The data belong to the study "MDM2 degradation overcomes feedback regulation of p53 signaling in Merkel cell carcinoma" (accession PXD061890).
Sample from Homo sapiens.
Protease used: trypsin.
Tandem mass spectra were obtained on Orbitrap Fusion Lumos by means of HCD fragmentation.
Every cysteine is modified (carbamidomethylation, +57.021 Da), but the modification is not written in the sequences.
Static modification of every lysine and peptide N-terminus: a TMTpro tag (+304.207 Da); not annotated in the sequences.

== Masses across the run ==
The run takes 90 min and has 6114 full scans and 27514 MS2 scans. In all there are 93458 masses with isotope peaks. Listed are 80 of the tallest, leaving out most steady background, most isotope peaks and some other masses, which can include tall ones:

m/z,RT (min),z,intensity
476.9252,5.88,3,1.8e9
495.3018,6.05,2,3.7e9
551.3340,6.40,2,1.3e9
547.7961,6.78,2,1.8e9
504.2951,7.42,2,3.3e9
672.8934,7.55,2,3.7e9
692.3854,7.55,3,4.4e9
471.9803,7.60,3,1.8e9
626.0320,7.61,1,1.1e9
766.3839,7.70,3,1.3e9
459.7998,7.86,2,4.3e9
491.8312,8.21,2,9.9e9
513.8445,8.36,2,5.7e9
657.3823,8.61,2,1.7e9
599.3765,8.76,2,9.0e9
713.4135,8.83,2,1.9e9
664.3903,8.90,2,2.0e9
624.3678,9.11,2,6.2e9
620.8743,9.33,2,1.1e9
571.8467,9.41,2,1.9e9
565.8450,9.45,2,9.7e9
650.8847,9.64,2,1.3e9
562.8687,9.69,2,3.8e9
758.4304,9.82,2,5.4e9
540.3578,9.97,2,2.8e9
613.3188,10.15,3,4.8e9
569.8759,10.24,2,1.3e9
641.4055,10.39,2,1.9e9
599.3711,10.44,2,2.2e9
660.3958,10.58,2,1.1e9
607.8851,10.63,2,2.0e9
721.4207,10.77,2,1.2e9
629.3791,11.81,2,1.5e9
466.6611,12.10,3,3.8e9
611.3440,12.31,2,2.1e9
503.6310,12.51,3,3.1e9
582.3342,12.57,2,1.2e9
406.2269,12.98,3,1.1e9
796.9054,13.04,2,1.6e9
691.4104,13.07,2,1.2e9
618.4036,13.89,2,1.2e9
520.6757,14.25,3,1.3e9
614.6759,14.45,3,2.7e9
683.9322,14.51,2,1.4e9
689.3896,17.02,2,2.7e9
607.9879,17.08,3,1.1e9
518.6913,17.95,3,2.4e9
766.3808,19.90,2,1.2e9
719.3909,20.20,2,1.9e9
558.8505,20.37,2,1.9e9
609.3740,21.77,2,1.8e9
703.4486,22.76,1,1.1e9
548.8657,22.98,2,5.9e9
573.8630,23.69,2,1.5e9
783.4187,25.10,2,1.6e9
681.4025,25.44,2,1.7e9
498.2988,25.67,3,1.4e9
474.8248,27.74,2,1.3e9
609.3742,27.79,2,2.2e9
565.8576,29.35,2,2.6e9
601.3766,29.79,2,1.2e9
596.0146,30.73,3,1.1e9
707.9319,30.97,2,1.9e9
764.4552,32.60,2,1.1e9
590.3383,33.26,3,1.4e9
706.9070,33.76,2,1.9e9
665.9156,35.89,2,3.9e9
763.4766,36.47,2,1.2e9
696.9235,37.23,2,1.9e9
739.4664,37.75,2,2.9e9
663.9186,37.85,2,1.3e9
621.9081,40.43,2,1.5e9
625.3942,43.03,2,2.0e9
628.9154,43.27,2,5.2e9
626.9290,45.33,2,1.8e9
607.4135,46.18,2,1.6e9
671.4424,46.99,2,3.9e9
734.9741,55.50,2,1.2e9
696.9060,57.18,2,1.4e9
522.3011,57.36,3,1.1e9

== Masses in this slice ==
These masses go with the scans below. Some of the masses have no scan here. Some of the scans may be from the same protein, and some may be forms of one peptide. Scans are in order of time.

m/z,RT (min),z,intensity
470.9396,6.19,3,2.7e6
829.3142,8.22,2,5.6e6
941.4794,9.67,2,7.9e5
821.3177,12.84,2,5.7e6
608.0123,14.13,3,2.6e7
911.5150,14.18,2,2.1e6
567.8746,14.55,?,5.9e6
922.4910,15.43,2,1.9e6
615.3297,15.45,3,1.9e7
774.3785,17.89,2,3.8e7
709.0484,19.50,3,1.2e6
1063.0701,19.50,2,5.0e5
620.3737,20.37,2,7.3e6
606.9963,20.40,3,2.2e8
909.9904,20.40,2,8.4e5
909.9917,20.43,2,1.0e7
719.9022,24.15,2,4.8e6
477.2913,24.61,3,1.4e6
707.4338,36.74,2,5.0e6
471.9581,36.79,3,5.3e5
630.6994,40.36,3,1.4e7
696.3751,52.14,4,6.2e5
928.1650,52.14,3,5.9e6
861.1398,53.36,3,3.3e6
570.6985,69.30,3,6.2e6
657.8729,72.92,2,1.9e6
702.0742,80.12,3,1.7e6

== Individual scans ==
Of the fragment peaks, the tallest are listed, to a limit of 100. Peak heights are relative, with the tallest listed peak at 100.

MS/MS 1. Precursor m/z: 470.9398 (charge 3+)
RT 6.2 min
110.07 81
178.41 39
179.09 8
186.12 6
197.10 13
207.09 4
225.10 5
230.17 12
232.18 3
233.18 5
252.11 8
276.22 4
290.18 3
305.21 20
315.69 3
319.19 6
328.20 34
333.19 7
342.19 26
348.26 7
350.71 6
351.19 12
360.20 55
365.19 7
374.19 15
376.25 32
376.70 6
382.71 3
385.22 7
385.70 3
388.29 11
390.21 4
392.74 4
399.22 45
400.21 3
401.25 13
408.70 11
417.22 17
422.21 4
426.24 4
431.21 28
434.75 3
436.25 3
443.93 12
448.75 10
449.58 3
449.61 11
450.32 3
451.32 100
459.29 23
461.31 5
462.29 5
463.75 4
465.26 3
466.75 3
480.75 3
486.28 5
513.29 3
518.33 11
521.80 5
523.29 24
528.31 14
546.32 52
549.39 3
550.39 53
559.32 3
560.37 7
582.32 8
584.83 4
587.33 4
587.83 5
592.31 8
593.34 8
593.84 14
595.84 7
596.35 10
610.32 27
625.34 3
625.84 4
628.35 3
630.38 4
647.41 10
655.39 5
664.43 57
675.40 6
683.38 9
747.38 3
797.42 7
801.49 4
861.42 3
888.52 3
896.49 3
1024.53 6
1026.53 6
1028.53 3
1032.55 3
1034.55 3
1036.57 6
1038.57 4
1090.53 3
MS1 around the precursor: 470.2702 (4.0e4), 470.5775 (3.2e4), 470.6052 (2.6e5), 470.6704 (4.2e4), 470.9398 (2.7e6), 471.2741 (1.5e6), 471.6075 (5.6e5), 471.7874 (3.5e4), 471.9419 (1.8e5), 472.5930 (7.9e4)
Matched peaks: y1 +K = 451.32 | y2 +V = 550.39 | y3 +N = 664.43 | y4 +H = 801.49 | y4++ = 401.25 | y5 +S = 888.52 | b1 +A = 376.25 | b2 +M[+15.9949] = 523.29 | b3 +S = 610.32 | b4 +H = 747.38 | b4++ = 374.19 | b5 +N = 861.42 | b5++ = 431.21 | b6++ +V = 480.75 | y3-NH3 = 647.41 | y4-NH3++ = 392.74 | y5-NH3++ = 436.25 | b2-CH4SO = 459.29 | b3-CH4SO = 546.32 | b3-H2O = 592.31 | b4-CH4SO = 683.38 | b4-H2O++ = 365.19 | b5-CH4SO = 797.42 | b5-H2O++ = 422.21 | b6-CH4SO = 896.49 | a1 = 348.26 | a3 = 582.32 | prec-CH4SO+++ = 449.61 | prec-NH3+++ = 465.26 | int. SH-CO = 197.10 | int. SH-H2O = 207.09 | int. SH = 225.10 | int. HN = 252.11 | H immonium = 110.07 | cleaved tag = 305.21
Possible identities:
  AM[+15.9949]SHNVK - 99%

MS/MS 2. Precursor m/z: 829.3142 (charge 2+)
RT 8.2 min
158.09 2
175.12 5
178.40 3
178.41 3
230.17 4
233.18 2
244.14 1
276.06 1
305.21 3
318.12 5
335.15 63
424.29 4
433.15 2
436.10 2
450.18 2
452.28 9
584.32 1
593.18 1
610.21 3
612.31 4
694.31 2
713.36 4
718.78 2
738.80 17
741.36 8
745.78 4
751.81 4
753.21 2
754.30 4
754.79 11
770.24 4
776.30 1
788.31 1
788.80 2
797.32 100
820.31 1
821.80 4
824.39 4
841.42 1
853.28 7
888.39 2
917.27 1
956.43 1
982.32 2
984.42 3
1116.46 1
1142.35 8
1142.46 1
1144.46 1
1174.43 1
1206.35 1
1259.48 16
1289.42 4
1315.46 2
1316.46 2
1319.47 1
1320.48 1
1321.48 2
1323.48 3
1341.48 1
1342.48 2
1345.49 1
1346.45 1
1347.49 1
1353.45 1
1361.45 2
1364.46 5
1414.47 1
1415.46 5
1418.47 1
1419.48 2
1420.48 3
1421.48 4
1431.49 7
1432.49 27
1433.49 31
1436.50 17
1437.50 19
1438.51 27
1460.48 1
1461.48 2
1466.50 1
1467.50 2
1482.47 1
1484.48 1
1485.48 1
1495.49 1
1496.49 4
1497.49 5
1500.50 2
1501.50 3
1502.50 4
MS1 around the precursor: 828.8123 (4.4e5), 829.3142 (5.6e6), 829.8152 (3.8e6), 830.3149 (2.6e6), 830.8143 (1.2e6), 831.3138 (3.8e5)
Matched peaks: y1 +R = 175.12 | y2 +C = 335.15 | y3 +D = 450.18 | y4 +C = 610.21 | y5 +C = 770.24 | y6 +M[+15.9949] = 917.27 | y8 +CE = 1206.35 | b1 +F = 452.28 | b2 +C = 612.31 | b3 +E = 741.36 | b4 +M[+15.9949] = 888.39 | b7 +CCD = 1323.48 | y1-NH3 = 158.09 | y2-NH3 = 318.12 | y3-NH3 = 433.15 | y4-NH3 = 593.18 | y5-NH3 = 753.21 | y6-CH4SO = 853.28 | y7-CH4SO = 982.32 | y8-CH4SO = 1142.35 | b4-CH4SO = 824.39 | b5-CH4SO = 984.42 | b6-CH4SO = 1144.46 | b7-CH4SO = 1259.48 | a1 = 424.29 | a2 = 584.32 | a3 = 713.36 | prec-CH4SO++ = 797.32 | prec-H2O++ = 820.31 | int. CCD = 436.10 | cleaved tag = 305.21
Possible identities:
  FCEM[+15.9949]CCDCR - 99%

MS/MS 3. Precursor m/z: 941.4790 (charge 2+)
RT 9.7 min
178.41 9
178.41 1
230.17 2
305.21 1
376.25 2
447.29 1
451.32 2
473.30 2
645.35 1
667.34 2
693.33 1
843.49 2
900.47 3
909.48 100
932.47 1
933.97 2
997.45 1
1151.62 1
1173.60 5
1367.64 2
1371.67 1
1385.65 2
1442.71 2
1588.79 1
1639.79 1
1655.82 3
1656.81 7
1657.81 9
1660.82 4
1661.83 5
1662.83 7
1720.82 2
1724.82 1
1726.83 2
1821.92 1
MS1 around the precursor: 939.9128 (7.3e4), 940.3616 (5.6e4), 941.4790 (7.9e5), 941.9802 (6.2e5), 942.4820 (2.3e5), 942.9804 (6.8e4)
Matched peaks: y1 +K = 451.32 | y5 = 843.49 | y8 +NSE = 1173.60 | b1 +A = 376.25 | b2 +A = 447.29 | y10-CH4SO = 1371.67 | y11-CH4SO = 1442.71 | b4-CH4SO = 645.35 | b11-CH4SO = 1367.64 | prec-CH4SO++ = 909.48 | prec-H2O++ = 932.47 | cleaved tag = 305.21
Possible identities:
  AAM[+15.9949]DNSEIAGEK plus a sodium ion in place of a proton (+21.982 Da), site not determined - 40%
  other - 60%

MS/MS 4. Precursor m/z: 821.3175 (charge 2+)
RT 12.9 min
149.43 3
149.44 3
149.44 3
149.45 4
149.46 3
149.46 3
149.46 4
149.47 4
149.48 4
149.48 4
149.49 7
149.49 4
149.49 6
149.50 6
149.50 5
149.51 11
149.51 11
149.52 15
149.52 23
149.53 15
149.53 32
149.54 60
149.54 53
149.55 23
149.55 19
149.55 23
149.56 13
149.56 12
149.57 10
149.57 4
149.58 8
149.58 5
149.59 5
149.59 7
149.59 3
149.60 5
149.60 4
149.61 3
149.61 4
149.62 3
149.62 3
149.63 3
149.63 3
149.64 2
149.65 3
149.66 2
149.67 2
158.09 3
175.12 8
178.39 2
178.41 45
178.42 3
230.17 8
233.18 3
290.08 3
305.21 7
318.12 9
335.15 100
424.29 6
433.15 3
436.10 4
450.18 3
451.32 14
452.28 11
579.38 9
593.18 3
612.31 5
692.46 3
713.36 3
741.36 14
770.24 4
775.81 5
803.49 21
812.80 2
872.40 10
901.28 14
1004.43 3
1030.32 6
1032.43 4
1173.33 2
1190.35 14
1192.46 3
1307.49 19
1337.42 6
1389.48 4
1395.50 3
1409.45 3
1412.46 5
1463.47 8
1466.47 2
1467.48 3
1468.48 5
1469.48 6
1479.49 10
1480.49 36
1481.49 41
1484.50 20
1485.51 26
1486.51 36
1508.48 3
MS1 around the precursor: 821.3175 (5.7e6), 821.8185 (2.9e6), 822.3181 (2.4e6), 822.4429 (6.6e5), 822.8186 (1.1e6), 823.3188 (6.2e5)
Compared with scan 2, the neutral mass is about 15.99 Da lighter. Shared peaks include that scan's b1, b2, b3, y1, y2, y3 and y5. Moved by the same mass: that scan's b4 to 872.40, b7 to 1307.49, y6 to 901.28, y8 to 1190.35.
Matched peaks: y1 +R = 175.12 | y2 +C = 335.15 | y3 +D = 450.18 | y5 +CC = 770.24 | y6 +M = 901.28 | y7 +E = 1030.32 | y8 +C = 1190.35 | b1 +F = 452.28 | b2 +C = 612.31 | b3 +E = 741.36 | b4 +M = 872.40 | b5 +C = 1032.43 | b6 +C = 1192.46 | b7 +D = 1307.49 | y1-NH3 = 158.09 | y2-NH3 = 318.12 | y3-NH3 = 433.15 | y4-NH3 = 593.18 | y8-NH3 = 1173.33 | a1 = 424.29 | a3 = 713.36 | a5 = 1004.43 | prec-NH3++ = 812.80 | int. CCD = 436.10 | cleaved tag = 305.21
Possible identities:
  FCEMCCDCR - 99%

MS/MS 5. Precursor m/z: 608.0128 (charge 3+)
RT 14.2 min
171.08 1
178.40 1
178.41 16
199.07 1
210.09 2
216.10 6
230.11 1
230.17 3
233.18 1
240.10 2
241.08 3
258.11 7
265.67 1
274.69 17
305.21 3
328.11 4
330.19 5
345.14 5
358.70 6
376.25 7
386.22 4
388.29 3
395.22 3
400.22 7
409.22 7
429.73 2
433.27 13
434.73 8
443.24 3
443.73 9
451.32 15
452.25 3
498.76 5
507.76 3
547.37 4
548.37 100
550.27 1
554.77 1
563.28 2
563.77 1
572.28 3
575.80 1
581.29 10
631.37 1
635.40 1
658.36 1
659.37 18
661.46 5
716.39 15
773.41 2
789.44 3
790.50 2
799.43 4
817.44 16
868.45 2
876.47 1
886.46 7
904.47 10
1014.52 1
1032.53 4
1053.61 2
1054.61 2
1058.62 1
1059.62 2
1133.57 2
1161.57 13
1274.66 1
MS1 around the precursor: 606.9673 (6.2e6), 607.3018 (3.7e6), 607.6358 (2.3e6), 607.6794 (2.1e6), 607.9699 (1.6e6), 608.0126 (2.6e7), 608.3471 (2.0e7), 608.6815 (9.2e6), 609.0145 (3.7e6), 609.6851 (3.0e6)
Matched peaks: y1 +K = 451.32 | y2 +P = 548.37 | y2++ = 274.69 | y3 +I = 661.46 | y4 +E = 790.50 | b1 +A = 376.25 | b2 +G = 433.27 | b4 +PE = 659.37 | b5 +G = 716.39 | b6 +T = 817.44 | b7 +S = 904.47 | b8 +Q = 1032.53 | b9 +E = 1161.57 | b10 +I = 1274.66 | b6-H2O = 799.43 | b7-H2O = 886.46 | b8-H2O = 1014.52 | a4 = 631.37 | a6 = 789.44 | a7 = 876.47 | a9 = 1133.57 | int. SQ = 216.10 | int. QE-CO = 230.11 | int. QE-H2O = 240.10 | int. QE = 258.11 | int. SQE = 345.14 | cleaved tag = 305.21
Possible identities:
  AGPEGTSQEIPK - 99%

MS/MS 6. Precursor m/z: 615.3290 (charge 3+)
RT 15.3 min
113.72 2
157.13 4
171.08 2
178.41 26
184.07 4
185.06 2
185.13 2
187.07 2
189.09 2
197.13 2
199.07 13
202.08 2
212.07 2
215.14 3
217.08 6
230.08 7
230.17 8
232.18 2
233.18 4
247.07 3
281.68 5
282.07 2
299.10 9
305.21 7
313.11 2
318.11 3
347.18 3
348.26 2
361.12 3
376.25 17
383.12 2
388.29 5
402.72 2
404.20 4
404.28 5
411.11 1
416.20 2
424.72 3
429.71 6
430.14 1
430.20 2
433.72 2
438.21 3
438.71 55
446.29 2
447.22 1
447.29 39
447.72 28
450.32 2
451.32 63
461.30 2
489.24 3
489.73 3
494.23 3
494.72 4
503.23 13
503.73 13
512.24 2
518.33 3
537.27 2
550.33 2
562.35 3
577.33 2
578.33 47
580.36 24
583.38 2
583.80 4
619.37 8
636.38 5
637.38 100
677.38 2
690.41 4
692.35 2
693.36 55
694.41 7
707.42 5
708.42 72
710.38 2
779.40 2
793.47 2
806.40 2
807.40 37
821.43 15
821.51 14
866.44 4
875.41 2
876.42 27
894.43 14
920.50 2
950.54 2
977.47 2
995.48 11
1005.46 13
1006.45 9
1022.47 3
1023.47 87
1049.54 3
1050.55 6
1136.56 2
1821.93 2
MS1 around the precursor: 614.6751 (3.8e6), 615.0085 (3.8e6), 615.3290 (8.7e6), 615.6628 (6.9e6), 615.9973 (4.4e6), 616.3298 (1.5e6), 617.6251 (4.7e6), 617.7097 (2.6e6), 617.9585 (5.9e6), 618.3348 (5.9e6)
Matched peaks: y1 +K = 451.32 | y2 +E = 580.36 | y3 +G = 637.38 | y4 +A = 708.42 | y5 +I = 821.51 | y6 +E = 950.54 | b1 +A = 376.25 | b2 +A = 447.29 | b3 +M = 578.33 | b4 +D = 693.36 | b5 +N = 807.40 | b6 +S = 894.43 | b7 +E = 1023.47 | b8 +I = 1136.56 | y2-H2O = 562.35 | y2-H2O++ = 281.68 | y3-H2O = 619.37 | y4-H2O = 690.41 | b6-H2O = 876.42 | b7-H2O = 1005.46 | b7-NH3 = 1006.45 | a1 = 348.26 | a3 = 550.33 | a5 = 779.40 | a6 = 866.44 | a7 = 995.48 | int. IA-CO = 157.13 | int. NS-H2O = 184.07 | int. IA = 185.13 | int. GE = 187.07 | int. SE-CO = 189.09 | int. SE-H2O = 199.07 | int. NS = 202.08 | int. SE = 217.08 | int. DN = 230.08 | int. MD = 247.07 | int. AMD = 318.11 | int. MDN = 361.12 | cleaved tag = 305.21
Possible identities:
  AAMDNSEIAGEK - 99%

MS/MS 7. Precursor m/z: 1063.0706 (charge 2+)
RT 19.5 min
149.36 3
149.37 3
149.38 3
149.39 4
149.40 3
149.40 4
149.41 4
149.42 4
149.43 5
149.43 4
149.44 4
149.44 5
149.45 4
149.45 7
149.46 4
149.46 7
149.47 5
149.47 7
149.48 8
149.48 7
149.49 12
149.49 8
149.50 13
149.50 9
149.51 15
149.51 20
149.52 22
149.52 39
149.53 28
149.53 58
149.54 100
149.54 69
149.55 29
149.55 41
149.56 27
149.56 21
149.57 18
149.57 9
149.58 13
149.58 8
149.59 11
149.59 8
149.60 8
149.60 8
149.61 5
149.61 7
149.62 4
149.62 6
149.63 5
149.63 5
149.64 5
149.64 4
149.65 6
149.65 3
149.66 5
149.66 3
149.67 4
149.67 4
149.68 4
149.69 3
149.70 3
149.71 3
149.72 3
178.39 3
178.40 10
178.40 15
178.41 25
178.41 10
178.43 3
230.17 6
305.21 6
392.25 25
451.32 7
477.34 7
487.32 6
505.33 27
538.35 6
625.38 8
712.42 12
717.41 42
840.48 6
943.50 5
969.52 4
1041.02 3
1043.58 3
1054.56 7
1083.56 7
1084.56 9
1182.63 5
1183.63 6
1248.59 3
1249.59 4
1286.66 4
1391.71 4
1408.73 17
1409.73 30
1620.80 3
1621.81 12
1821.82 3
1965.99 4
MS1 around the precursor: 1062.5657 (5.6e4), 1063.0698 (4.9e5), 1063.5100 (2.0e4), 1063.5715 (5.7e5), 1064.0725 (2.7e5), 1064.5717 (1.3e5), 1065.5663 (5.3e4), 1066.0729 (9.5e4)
Matched peaks: y1 +K = 451.32 | y2 +S = 538.35 | y3 +S = 625.38 | y4 +S = 712.42 | y5 +Q = 840.48 | y6 +E = 969.52 | y7 +N = 1083.56 | y8 +V = 1182.63 | y10 +PE = 1408.73 | y12 +PD = 1620.80 | b1 +S = 392.25 | b2 +L = 505.33 | b4 +PD = 717.41 | b6 +PE = 943.50 | b2-H2O = 487.32 | a2 = 477.34 | prec-NH3++ = 1054.56 | cleaved tag = 305.21 | y7 isotope = 1084.56 | y8 isotope = 1183.63 | y10 isotope = 1409.73
Possible identities:
  SLPDPEVNEQSSSK - 99%

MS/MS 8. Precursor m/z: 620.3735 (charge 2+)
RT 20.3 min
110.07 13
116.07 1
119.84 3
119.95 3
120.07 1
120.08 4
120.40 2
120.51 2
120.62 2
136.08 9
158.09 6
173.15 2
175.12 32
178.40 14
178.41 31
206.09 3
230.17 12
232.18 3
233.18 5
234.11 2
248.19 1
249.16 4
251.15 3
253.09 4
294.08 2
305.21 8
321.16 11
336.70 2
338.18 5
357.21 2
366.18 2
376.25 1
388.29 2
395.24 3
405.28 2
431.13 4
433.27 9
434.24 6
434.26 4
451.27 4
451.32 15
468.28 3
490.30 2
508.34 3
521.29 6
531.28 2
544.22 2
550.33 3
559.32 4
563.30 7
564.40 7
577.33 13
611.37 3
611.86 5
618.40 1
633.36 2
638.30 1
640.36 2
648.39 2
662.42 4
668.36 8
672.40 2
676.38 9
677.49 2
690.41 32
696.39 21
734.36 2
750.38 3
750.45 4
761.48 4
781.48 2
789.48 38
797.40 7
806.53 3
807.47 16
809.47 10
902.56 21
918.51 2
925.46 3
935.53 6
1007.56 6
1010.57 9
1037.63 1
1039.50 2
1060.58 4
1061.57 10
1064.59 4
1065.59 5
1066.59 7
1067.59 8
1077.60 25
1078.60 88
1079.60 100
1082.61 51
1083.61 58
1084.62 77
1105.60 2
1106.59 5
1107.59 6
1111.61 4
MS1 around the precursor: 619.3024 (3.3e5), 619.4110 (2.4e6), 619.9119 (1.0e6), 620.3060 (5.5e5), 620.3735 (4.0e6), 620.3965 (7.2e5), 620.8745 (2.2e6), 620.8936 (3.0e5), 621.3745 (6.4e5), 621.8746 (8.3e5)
Matched peaks: y1 +R = 175.12 | y2 +Y = 338.18 | y3 +L = 451.27 | y4 +V = 550.33 | y6 +SL = 750.45 | y7 +G = 807.47 | b1 +Q = 433.27 | b2 +G = 490.30 | b3 +S = 577.33 | b4 +L = 690.41 | b5 +V = 789.48 | b6 +L = 902.56 | y1-NH3 = 158.09 | y2-NH3 = 321.16 | y3-NH3 = 434.24 | b3-H2O = 559.32 | b4-H2O = 672.40 | a1 = 405.28 | a4 = 662.42 | a5 = 761.48 | prec-H2O++ = 611.37 | prec-NH3++ = 611.86 | int. GSLV = 357.21 | Y immonium = 136.08 | cleaved tag = 305.21
Possible identities:
  QGSLVLYR - 99%

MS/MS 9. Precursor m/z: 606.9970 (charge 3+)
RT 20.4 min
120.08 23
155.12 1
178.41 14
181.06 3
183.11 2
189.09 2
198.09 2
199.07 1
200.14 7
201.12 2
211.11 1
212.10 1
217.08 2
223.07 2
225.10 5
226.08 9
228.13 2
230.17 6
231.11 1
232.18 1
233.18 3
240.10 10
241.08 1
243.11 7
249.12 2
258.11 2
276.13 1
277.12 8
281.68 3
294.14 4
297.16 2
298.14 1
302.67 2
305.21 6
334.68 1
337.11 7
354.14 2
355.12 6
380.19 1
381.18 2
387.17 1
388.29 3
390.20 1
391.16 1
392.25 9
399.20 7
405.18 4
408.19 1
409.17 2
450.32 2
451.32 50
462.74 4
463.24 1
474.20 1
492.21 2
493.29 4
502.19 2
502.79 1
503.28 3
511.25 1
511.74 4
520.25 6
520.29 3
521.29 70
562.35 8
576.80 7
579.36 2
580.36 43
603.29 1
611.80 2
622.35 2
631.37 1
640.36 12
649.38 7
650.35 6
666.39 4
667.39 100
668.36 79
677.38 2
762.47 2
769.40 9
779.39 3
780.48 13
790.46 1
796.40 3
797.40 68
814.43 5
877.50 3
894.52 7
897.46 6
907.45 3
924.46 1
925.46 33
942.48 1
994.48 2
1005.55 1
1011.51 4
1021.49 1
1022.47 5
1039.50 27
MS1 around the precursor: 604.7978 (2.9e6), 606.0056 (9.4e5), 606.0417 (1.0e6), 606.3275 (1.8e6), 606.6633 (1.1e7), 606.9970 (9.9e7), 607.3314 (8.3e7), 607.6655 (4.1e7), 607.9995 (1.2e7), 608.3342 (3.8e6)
Matched peaks: y1 +K = 451.32 | y2 +E = 580.36 | y3 +S = 667.39 | y4 +L = 780.48 | y5 +N = 894.52 | b1 +S = 392.25 | b2 +E = 521.29 | b3 +F = 668.36 | b4 +E = 797.40 | b5 +Q = 925.46 | b6 +N = 1039.50 | y2-H2O = 562.35 | y2-H2O++ = 281.68 | y3-H2O = 649.38 | y4-H2O = 762.47 | y5-NH3 = 877.50 | y6-NH3 = 1005.55 | y6-H2O++ = 502.79 | b2-H2O = 503.28 | b3-H2O = 650.35 | b4-H2O = 779.39 | b5-H2O = 907.45 | b6-H2O = 1021.49 | b6-NH3 = 1022.47 | a2 = 493.29 | a3 = 640.36 | a4 = 769.40 | a5 = 897.46 | a6 = 1011.51 | int. LS-H2O = 183.11 | int. SE-CO = 189.09 | int. SE-H2O = 199.07 | int. NL-CO = 200.14 | int. LS = 201.12 | int. SE = 217.08 | int. NL = 228.13 | int. EQ-H2O = 240.10 | int. QN = 243.11 | int. EF-CO = 249.12 | int. EQ = 258.11 | int. EF = 277.12 | int. FEQ-H2O = 387.17 | int. FEQ = 405.18 | F immonium = 120.08 | cleaved tag = 305.21
Possible identities:
  SEFEQNLSEK - 99%

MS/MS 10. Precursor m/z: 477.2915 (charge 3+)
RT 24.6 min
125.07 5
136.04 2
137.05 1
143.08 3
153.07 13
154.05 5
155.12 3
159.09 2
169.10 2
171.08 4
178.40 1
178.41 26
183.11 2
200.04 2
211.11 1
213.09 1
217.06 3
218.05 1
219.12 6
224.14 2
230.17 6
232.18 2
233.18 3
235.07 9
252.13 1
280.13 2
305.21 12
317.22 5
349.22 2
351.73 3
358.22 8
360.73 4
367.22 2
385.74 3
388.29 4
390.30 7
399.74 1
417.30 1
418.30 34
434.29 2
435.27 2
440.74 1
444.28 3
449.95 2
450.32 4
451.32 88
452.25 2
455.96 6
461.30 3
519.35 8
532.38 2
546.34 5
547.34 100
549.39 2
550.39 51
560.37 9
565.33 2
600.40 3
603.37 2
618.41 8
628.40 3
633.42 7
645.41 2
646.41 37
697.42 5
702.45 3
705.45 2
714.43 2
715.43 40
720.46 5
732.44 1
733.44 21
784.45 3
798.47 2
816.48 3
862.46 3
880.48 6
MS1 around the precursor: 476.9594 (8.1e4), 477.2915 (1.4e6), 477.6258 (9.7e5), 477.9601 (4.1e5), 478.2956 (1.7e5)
Matched peaks: y1 +K = 451.32 | y2 +V = 550.39 | y3 +M[+15.9949] = 697.42 | y3++ = 349.22 | y4 +S = 784.45 | b1 +L = 418.30 | b2 +E = 547.34 | b3 +V = 646.41 | b4 +S = 733.44 | b5 +M[+15.9949] = 880.48 | y1-NH3 = 434.29 | y2-H2O = 532.38 | y3-CH4SO = 633.42 | y3-CH4SO++ = 317.22 | y4-CH4SO = 720.46 | b3-H2O = 628.40 | b4-H2O = 715.43 | b5-CH4SO = 816.48 | b5-H2O = 862.46 | a1 = 390.30 | a2 = 519.35 | a3 = 618.41 | a4 = 705.45 | prec-CH4SO+++ = 455.96 | int. SM[+15.9949]-H2O = 217.06 | int. SM[+15.9949] = 235.07 | cleaved tag = 305.21
Possible identities:
  LEVSM[+15.9949]VK - 90%

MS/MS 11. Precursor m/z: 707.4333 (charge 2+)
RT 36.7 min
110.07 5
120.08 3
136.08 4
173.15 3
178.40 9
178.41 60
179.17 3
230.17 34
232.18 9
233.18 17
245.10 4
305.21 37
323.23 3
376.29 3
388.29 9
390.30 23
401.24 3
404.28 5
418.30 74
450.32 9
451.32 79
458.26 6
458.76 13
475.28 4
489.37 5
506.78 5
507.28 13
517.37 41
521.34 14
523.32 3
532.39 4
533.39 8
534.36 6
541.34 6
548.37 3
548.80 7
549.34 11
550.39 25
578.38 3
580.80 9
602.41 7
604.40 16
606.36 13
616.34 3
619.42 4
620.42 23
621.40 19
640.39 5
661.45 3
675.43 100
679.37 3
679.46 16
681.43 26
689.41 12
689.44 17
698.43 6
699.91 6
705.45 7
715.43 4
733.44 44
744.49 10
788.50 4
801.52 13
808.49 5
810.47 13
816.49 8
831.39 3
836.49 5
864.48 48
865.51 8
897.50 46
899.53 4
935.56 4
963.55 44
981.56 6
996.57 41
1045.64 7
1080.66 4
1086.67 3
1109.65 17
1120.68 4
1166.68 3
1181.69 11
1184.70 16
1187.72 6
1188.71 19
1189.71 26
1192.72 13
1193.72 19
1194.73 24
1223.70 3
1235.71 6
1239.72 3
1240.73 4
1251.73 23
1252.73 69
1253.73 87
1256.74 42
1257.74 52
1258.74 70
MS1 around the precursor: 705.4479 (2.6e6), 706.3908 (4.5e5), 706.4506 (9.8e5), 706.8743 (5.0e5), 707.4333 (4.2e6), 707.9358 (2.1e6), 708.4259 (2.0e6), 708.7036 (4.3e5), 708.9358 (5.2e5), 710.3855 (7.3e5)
Matched peaks: y1 +K = 451.32 | y2 +V = 550.39 | y3 +M = 681.43 | y4 +E = 810.47 | y5 +S = 897.50 | y6 +V = 996.57 | b1 +L = 418.30 | b2 +V = 517.37 | b3 +S = 604.40 | b4 +E = 733.44 | b5 +M = 864.48 | b6 +V = 963.55 | b4-H2O = 715.43 | a1 = 390.30 | a2 = 489.37 | a4 = 705.45 | a5 = 836.49 | a6 = 935.56 | prec-H2O++ = 698.43 | cleaved tag = 305.21
Possible identities:
  LVSEMVK - 99%

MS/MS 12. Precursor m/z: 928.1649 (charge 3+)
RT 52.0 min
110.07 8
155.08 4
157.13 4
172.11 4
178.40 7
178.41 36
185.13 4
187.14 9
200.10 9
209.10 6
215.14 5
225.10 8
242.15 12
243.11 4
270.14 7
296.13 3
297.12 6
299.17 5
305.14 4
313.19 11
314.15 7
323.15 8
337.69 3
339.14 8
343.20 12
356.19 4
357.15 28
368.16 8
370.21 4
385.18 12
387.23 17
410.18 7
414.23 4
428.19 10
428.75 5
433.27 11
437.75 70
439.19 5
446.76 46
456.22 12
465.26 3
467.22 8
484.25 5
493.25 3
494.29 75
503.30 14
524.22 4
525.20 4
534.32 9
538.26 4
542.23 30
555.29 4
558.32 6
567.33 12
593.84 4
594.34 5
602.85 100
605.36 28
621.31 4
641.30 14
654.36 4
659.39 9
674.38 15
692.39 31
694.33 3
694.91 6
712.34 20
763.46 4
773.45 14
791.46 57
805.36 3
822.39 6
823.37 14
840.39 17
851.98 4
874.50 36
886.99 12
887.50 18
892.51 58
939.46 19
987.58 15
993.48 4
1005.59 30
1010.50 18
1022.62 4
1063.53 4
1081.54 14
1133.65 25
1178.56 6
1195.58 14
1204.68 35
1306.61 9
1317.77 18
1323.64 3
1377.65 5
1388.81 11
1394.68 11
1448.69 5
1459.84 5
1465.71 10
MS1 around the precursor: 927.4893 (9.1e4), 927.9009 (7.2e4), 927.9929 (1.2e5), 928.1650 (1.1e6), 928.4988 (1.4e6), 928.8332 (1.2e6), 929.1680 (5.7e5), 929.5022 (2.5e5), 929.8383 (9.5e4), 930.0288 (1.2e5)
Matched peaks: y3 +HSN = 357.15 | y4 +A = 428.19 | y5 +N = 542.23 | y6 +V = 641.30 | y7 +A = 712.34 | y8 +Q = 840.39 | y9 +V = 939.46 | y10 +A = 1010.50 | y11 +A = 1081.54 | y12 +N = 1195.58 | y13 +Q = 1323.64 | y14 +A = 1394.68 | y15 +A = 1465.71 | b1 +Q = 433.27 | b2 +T = 534.32 | b3 +A = 605.36 | b4 +S = 692.39 | b5 +V = 791.46 | b6 +T = 892.51 | b7 +L = 1005.59 | b8 +Q = 1133.65 | b9 +A = 1204.68 | b10 +I = 1317.77 | b11 +A = 1388.81 | b12 +A = 1459.84 | y3-H2O = 339.14 | y4-H2O = 410.18 | y5-H2O = 524.22 | y5-NH3 = 525.20 | y7-H2O = 694.33 | y8-H2O = 822.39 | y8-NH3 = 823.37 | y10-NH3 = 993.48 | y11-H2O = 1063.53 | y12-NH3 = 1178.56 | y13-NH3 = 1306.61 | y14-NH3 = 1377.65 | y15-NH3 = 1448.69 | b4-H2O = 674.38 | b5-H2O = 773.45 | b6-H2O = 874.50 | b7-H2O = 987.58 | a5 = 763.46 | int. AI-CO = 157.13 | int. QA-CO = 172.11 | int. AI = 185.13 | int. TL-CO = 187.14 | int. QA = 200.10 | int. AH = 209.10 | int. TL = 215.14 | int. HS = 225.10 | int. LQ = 242.15 | int. QN = 243.11 | int. AHS = 296.13 | int. AVQ = 299.17 | int. LQA = 313.19 | int. AQN = 314.15 | int. NAH = 323.15 | int. TLQ = 343.20 | int. NAAV = 356.19 | int. AAVQ = 370.21 | int. AAQN = 385.18 | int. TLQA = 414.23 | H immonium = 110.07
Possible identities:
  QTASVTLQAIAAQNAAVQAVNAHSN - 99%

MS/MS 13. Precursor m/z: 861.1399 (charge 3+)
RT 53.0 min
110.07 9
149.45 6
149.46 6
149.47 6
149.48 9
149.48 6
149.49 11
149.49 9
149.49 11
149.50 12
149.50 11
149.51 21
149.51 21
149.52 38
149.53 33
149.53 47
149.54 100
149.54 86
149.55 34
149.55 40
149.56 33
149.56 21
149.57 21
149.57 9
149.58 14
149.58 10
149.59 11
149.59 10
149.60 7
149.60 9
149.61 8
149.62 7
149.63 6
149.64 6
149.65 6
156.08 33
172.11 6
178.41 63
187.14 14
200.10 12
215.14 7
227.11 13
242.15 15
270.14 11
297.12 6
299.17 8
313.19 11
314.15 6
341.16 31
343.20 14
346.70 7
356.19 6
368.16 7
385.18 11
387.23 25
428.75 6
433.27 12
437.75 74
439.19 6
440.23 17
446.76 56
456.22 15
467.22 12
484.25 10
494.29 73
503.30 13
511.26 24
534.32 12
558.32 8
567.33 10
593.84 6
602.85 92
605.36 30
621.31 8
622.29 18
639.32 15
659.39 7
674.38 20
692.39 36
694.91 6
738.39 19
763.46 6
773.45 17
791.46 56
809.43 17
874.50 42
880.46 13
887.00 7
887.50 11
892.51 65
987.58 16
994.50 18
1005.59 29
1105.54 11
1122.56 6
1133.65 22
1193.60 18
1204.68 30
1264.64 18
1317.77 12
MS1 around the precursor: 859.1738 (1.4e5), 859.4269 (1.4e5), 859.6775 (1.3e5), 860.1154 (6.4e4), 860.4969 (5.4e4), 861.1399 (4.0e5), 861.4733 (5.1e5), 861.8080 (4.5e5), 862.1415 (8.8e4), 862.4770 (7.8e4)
Relative to scan 12, this peptide measures about 201.07 Da lighter. Recurring here: scan 12's b3, b4, b5, b6, b7, b8, b9 and b10. Moved by the same mass: that scan's y3 to 156.08 (y1 here), y4 to 227.11 (y2 here), y5 to 341.16 (y3 here), y6 to 440.23 (y4 here), y7 to 511.26 (y5 here).
Matched peaks: y1 +H = 156.08 | y2 +A = 227.11 | y3 +N = 341.16 | y4 +V = 440.23 | y5 +A = 511.26 | y6 +Q = 639.32 | y7 +V = 738.39 | y8 +A = 809.43 | y9 +A = 880.46 | y10 +N = 994.50 | y11 +Q = 1122.56 | y12 +A = 1193.60 | y13 +A = 1264.64 | b1 +Q = 433.27 | b2 +T = 534.32 | b3 +A = 605.36 | b4 +S = 692.39 | b5 +V = 791.46 | b6 +T = 892.51 | b7 +L = 1005.59 | b8 +Q = 1133.65 | b9 +A = 1204.68 | b10 +I = 1317.77 | y6-NH3 = 622.29 | y11-NH3 = 1105.54 | b4-H2O = 674.38 | b5-H2O = 773.45 | b6-H2O = 874.50 | b7-H2O = 987.58 | a5 = 763.46 | int. AAV = 242.15 | int. AVQ = 299.17 | int. LQA = 313.19 | int. AQN = 314.15 | int. TLQ = 343.20 | int. NAAV = 356.19 | int. AAQN = 385.18 | H immonium = 110.07
Possible identities:
  QTASVTLQAIAAQNAAVQAVNAH - 99%

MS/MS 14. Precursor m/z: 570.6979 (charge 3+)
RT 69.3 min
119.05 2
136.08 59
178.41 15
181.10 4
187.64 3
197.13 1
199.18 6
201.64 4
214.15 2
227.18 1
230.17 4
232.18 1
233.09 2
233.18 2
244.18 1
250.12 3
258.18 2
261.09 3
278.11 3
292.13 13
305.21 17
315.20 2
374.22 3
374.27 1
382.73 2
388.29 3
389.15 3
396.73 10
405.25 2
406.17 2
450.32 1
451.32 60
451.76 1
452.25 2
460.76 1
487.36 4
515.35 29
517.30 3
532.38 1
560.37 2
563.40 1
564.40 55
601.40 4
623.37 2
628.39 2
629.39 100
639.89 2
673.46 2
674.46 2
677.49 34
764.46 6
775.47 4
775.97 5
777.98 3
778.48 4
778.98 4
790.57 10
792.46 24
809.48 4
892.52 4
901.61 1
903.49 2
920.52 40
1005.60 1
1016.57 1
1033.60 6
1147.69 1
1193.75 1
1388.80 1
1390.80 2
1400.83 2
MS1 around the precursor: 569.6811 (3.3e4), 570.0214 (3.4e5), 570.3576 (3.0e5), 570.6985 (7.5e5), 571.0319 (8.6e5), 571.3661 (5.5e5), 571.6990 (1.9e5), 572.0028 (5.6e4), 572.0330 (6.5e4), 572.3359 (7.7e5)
Matched peaks: y1 +K = 451.32 | y2 +L = 564.40 | y3 +L = 677.49 | y4 +I = 790.57 | b2 +PL = 515.35 | b3 +N = 629.39 | b4 +Y = 792.46 | b5 +Q = 920.52 | b6 +I = 1033.60 | y5-NH3 = 901.61 | b5-NH3 = 903.49 | b6-NH3 = 1016.57 | a1 = 374.27 | a2 = 487.36 | a3 = 601.40 | a4 = 764.46 | a5 = 892.52 | a6 = 1005.60 | int. IL-CO = 199.18 | int. IL = 227.18 | int. NY-CO = 250.12 | int. NY = 278.11 | int. YQ = 292.13 | int. NYQ = 406.17 | Y immonium = 136.08 | cleaved tag = 305.21
Possible identities:
  PLNYQILLK - 99%

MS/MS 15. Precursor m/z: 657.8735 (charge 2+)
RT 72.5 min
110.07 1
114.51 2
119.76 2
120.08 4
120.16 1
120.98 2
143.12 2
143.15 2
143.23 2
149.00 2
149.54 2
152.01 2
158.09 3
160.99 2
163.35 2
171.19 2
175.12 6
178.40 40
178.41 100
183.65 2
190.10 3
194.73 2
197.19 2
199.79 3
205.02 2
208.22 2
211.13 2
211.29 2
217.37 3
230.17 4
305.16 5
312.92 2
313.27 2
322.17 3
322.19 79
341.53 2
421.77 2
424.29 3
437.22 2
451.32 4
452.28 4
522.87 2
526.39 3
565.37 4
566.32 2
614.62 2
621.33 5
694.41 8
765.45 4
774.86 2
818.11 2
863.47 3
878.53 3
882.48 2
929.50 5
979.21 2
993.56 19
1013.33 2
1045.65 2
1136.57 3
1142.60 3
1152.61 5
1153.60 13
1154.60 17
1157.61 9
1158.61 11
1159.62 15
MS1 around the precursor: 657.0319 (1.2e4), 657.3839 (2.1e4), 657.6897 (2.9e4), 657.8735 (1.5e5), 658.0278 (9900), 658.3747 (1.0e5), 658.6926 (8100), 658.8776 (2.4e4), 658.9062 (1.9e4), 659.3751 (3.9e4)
Matched peaks: y1 +R = 175.12 | y2 +F = 322.19 | y3 +D = 437.22 | y5 +AL = 621.33 | y7 +LE = 863.47 | b1 +F = 452.28 | b2 +L = 565.37 | b3 +E = 694.41 | b4 +A = 765.45 | b5 +L = 878.53 | b6 +D = 993.56 | y1-NH3 = 158.09 | y2-NH3 = 305.16 | a1 = 424.29 | F immonium = 120.08
Possible identities:
  FLEALDFR - 99%

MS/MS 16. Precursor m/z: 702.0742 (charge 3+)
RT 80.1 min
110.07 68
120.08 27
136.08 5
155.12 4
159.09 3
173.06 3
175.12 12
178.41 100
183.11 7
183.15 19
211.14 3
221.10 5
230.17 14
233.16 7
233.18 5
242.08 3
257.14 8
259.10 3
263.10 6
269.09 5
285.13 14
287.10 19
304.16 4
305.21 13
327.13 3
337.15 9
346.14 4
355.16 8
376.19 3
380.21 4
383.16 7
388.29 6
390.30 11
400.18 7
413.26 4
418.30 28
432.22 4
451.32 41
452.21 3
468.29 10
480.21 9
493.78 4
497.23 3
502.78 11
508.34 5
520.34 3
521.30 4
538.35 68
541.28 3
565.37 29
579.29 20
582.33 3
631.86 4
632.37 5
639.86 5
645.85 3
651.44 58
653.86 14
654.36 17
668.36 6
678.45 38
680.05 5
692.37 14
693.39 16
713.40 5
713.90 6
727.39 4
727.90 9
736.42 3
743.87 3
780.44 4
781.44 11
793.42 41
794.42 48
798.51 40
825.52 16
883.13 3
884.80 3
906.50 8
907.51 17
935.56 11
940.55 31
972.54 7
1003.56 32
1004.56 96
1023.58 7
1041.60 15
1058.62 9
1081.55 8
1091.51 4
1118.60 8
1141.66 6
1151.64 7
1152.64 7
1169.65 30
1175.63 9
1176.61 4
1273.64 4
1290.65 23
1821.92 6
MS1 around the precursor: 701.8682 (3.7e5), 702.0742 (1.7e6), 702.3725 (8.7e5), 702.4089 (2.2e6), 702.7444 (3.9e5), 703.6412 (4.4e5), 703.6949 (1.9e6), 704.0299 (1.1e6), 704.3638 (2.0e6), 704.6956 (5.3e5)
Matched peaks: y1 +K = 451.32 | y2 +S = 538.35 | y3 +I = 651.44 | y4 +F = 798.51 | y5 +H = 935.56 | y5++ = 468.29 | b1 +I = 418.30 | b2 +F = 565.37 | b3 +L = 678.45 | b4 +F = 825.52 | b5 +D = 940.55 | b6 +T = 1041.60 | b7 +Q = 1169.65 | b8++ +H = 653.86 | b9++ +F = 727.39 | y2-H2O = 520.34 | b6-H2O = 1023.58 | b7-H2O = 1151.64 | a1 = 390.30 | a7 = 1141.66 | int. HF-CO = 257.14 | int. FD = 263.10 | int. HF = 285.13 | int. LFD = 376.19 | H immonium = 110.07 | F immonium = 120.08 | cleaved tag = 305.21 | b8++ isotope = 654.36 | b7-H2O isotope = 1152.64
Possible identities:
  IFLFDTQHFISK - 99%

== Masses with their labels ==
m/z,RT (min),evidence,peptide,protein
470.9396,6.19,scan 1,AM[+15.9949]SHNVK,POP1
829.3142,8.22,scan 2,FCEM[+15.9949]CCDCR,PPP4R1
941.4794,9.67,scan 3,"AAM[+15.9949]DNSEIAGEK, carrying a sodium ion in place of a proton (+21.982 Da) at an undetermined site (only a guess)","IMMT, if the peptide is right"
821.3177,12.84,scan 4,FCEMCCDCR,PPP4R1
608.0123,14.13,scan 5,AGPEGTSQEIPK,POP1
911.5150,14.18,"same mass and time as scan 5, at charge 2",AGPEGTSQEIPK,POP1
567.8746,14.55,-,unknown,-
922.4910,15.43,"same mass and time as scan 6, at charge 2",AAMDNSEIAGEK,IMMT
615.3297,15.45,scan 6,AAMDNSEIAGEK,IMMT
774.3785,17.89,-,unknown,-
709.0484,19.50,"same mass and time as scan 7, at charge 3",SLPDPEVNEQSSSK,POP1
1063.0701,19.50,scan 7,SLPDPEVNEQSSSK,POP1
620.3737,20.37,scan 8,QGSLVLYR,POP1
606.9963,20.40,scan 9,SEFEQNLSEK,IMMT
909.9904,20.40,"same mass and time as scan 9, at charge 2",SEFEQNLSEK,IMMT
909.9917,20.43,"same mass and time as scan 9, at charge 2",SEFEQNLSEK,IMMT
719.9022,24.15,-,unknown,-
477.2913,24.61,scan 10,LEVSM[+15.9949]VK,-
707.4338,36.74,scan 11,LVSEMVK,PPP4R1
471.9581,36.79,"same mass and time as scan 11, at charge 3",LVSEMVK,PPP4R1
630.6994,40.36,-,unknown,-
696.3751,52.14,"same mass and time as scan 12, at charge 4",QTASVTLQAIAAQNAAVQAVNAHSN,IMMT
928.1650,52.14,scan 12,QTASVTLQAIAAQNAAVQAVNAHSN,IMMT
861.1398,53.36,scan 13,QTASVTLQAIAAQNAAVQAVNAH,IMMT
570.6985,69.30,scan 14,PLNYQILLK,HEATR1
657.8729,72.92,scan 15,FLEALDFR,HEATR1
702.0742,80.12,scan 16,IFLFDTQHFISK,HEATR1

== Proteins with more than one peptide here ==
- Scans 1, 5, 7 and 8: 4 peptides of Ribonucleases P/MRP protein subunit POP1 (POP1, Q99575). These scans cover residues 65-78, 89-100, 143-149 and 289-296 of its 1024 residues.
- Scans 2, 4 and 11: 2 peptides of Serine/threonine-protein phosphatase 4 regulatory subunit 1 (PPP4R1, Q8TF05). These scans cover residues 217-225 and 804-810 of its 950 residues.
- Scans 6, 9, 12 and 13: 4 peptides of MICOS complex subunit MIC60 (IMMT, Q16891). These scans cover residues 230-254, 258-269 and 507-516 of its 758 residues. Scan 3 may belong here too.
- Scans 14, 15 and 16: 3 peptides of HEAT repeat-containing protein 1 (HEATR1, Q9H583). These scans cover residues 1871-1878, 2002-2013 and 2064-2072 of its 2144 residues.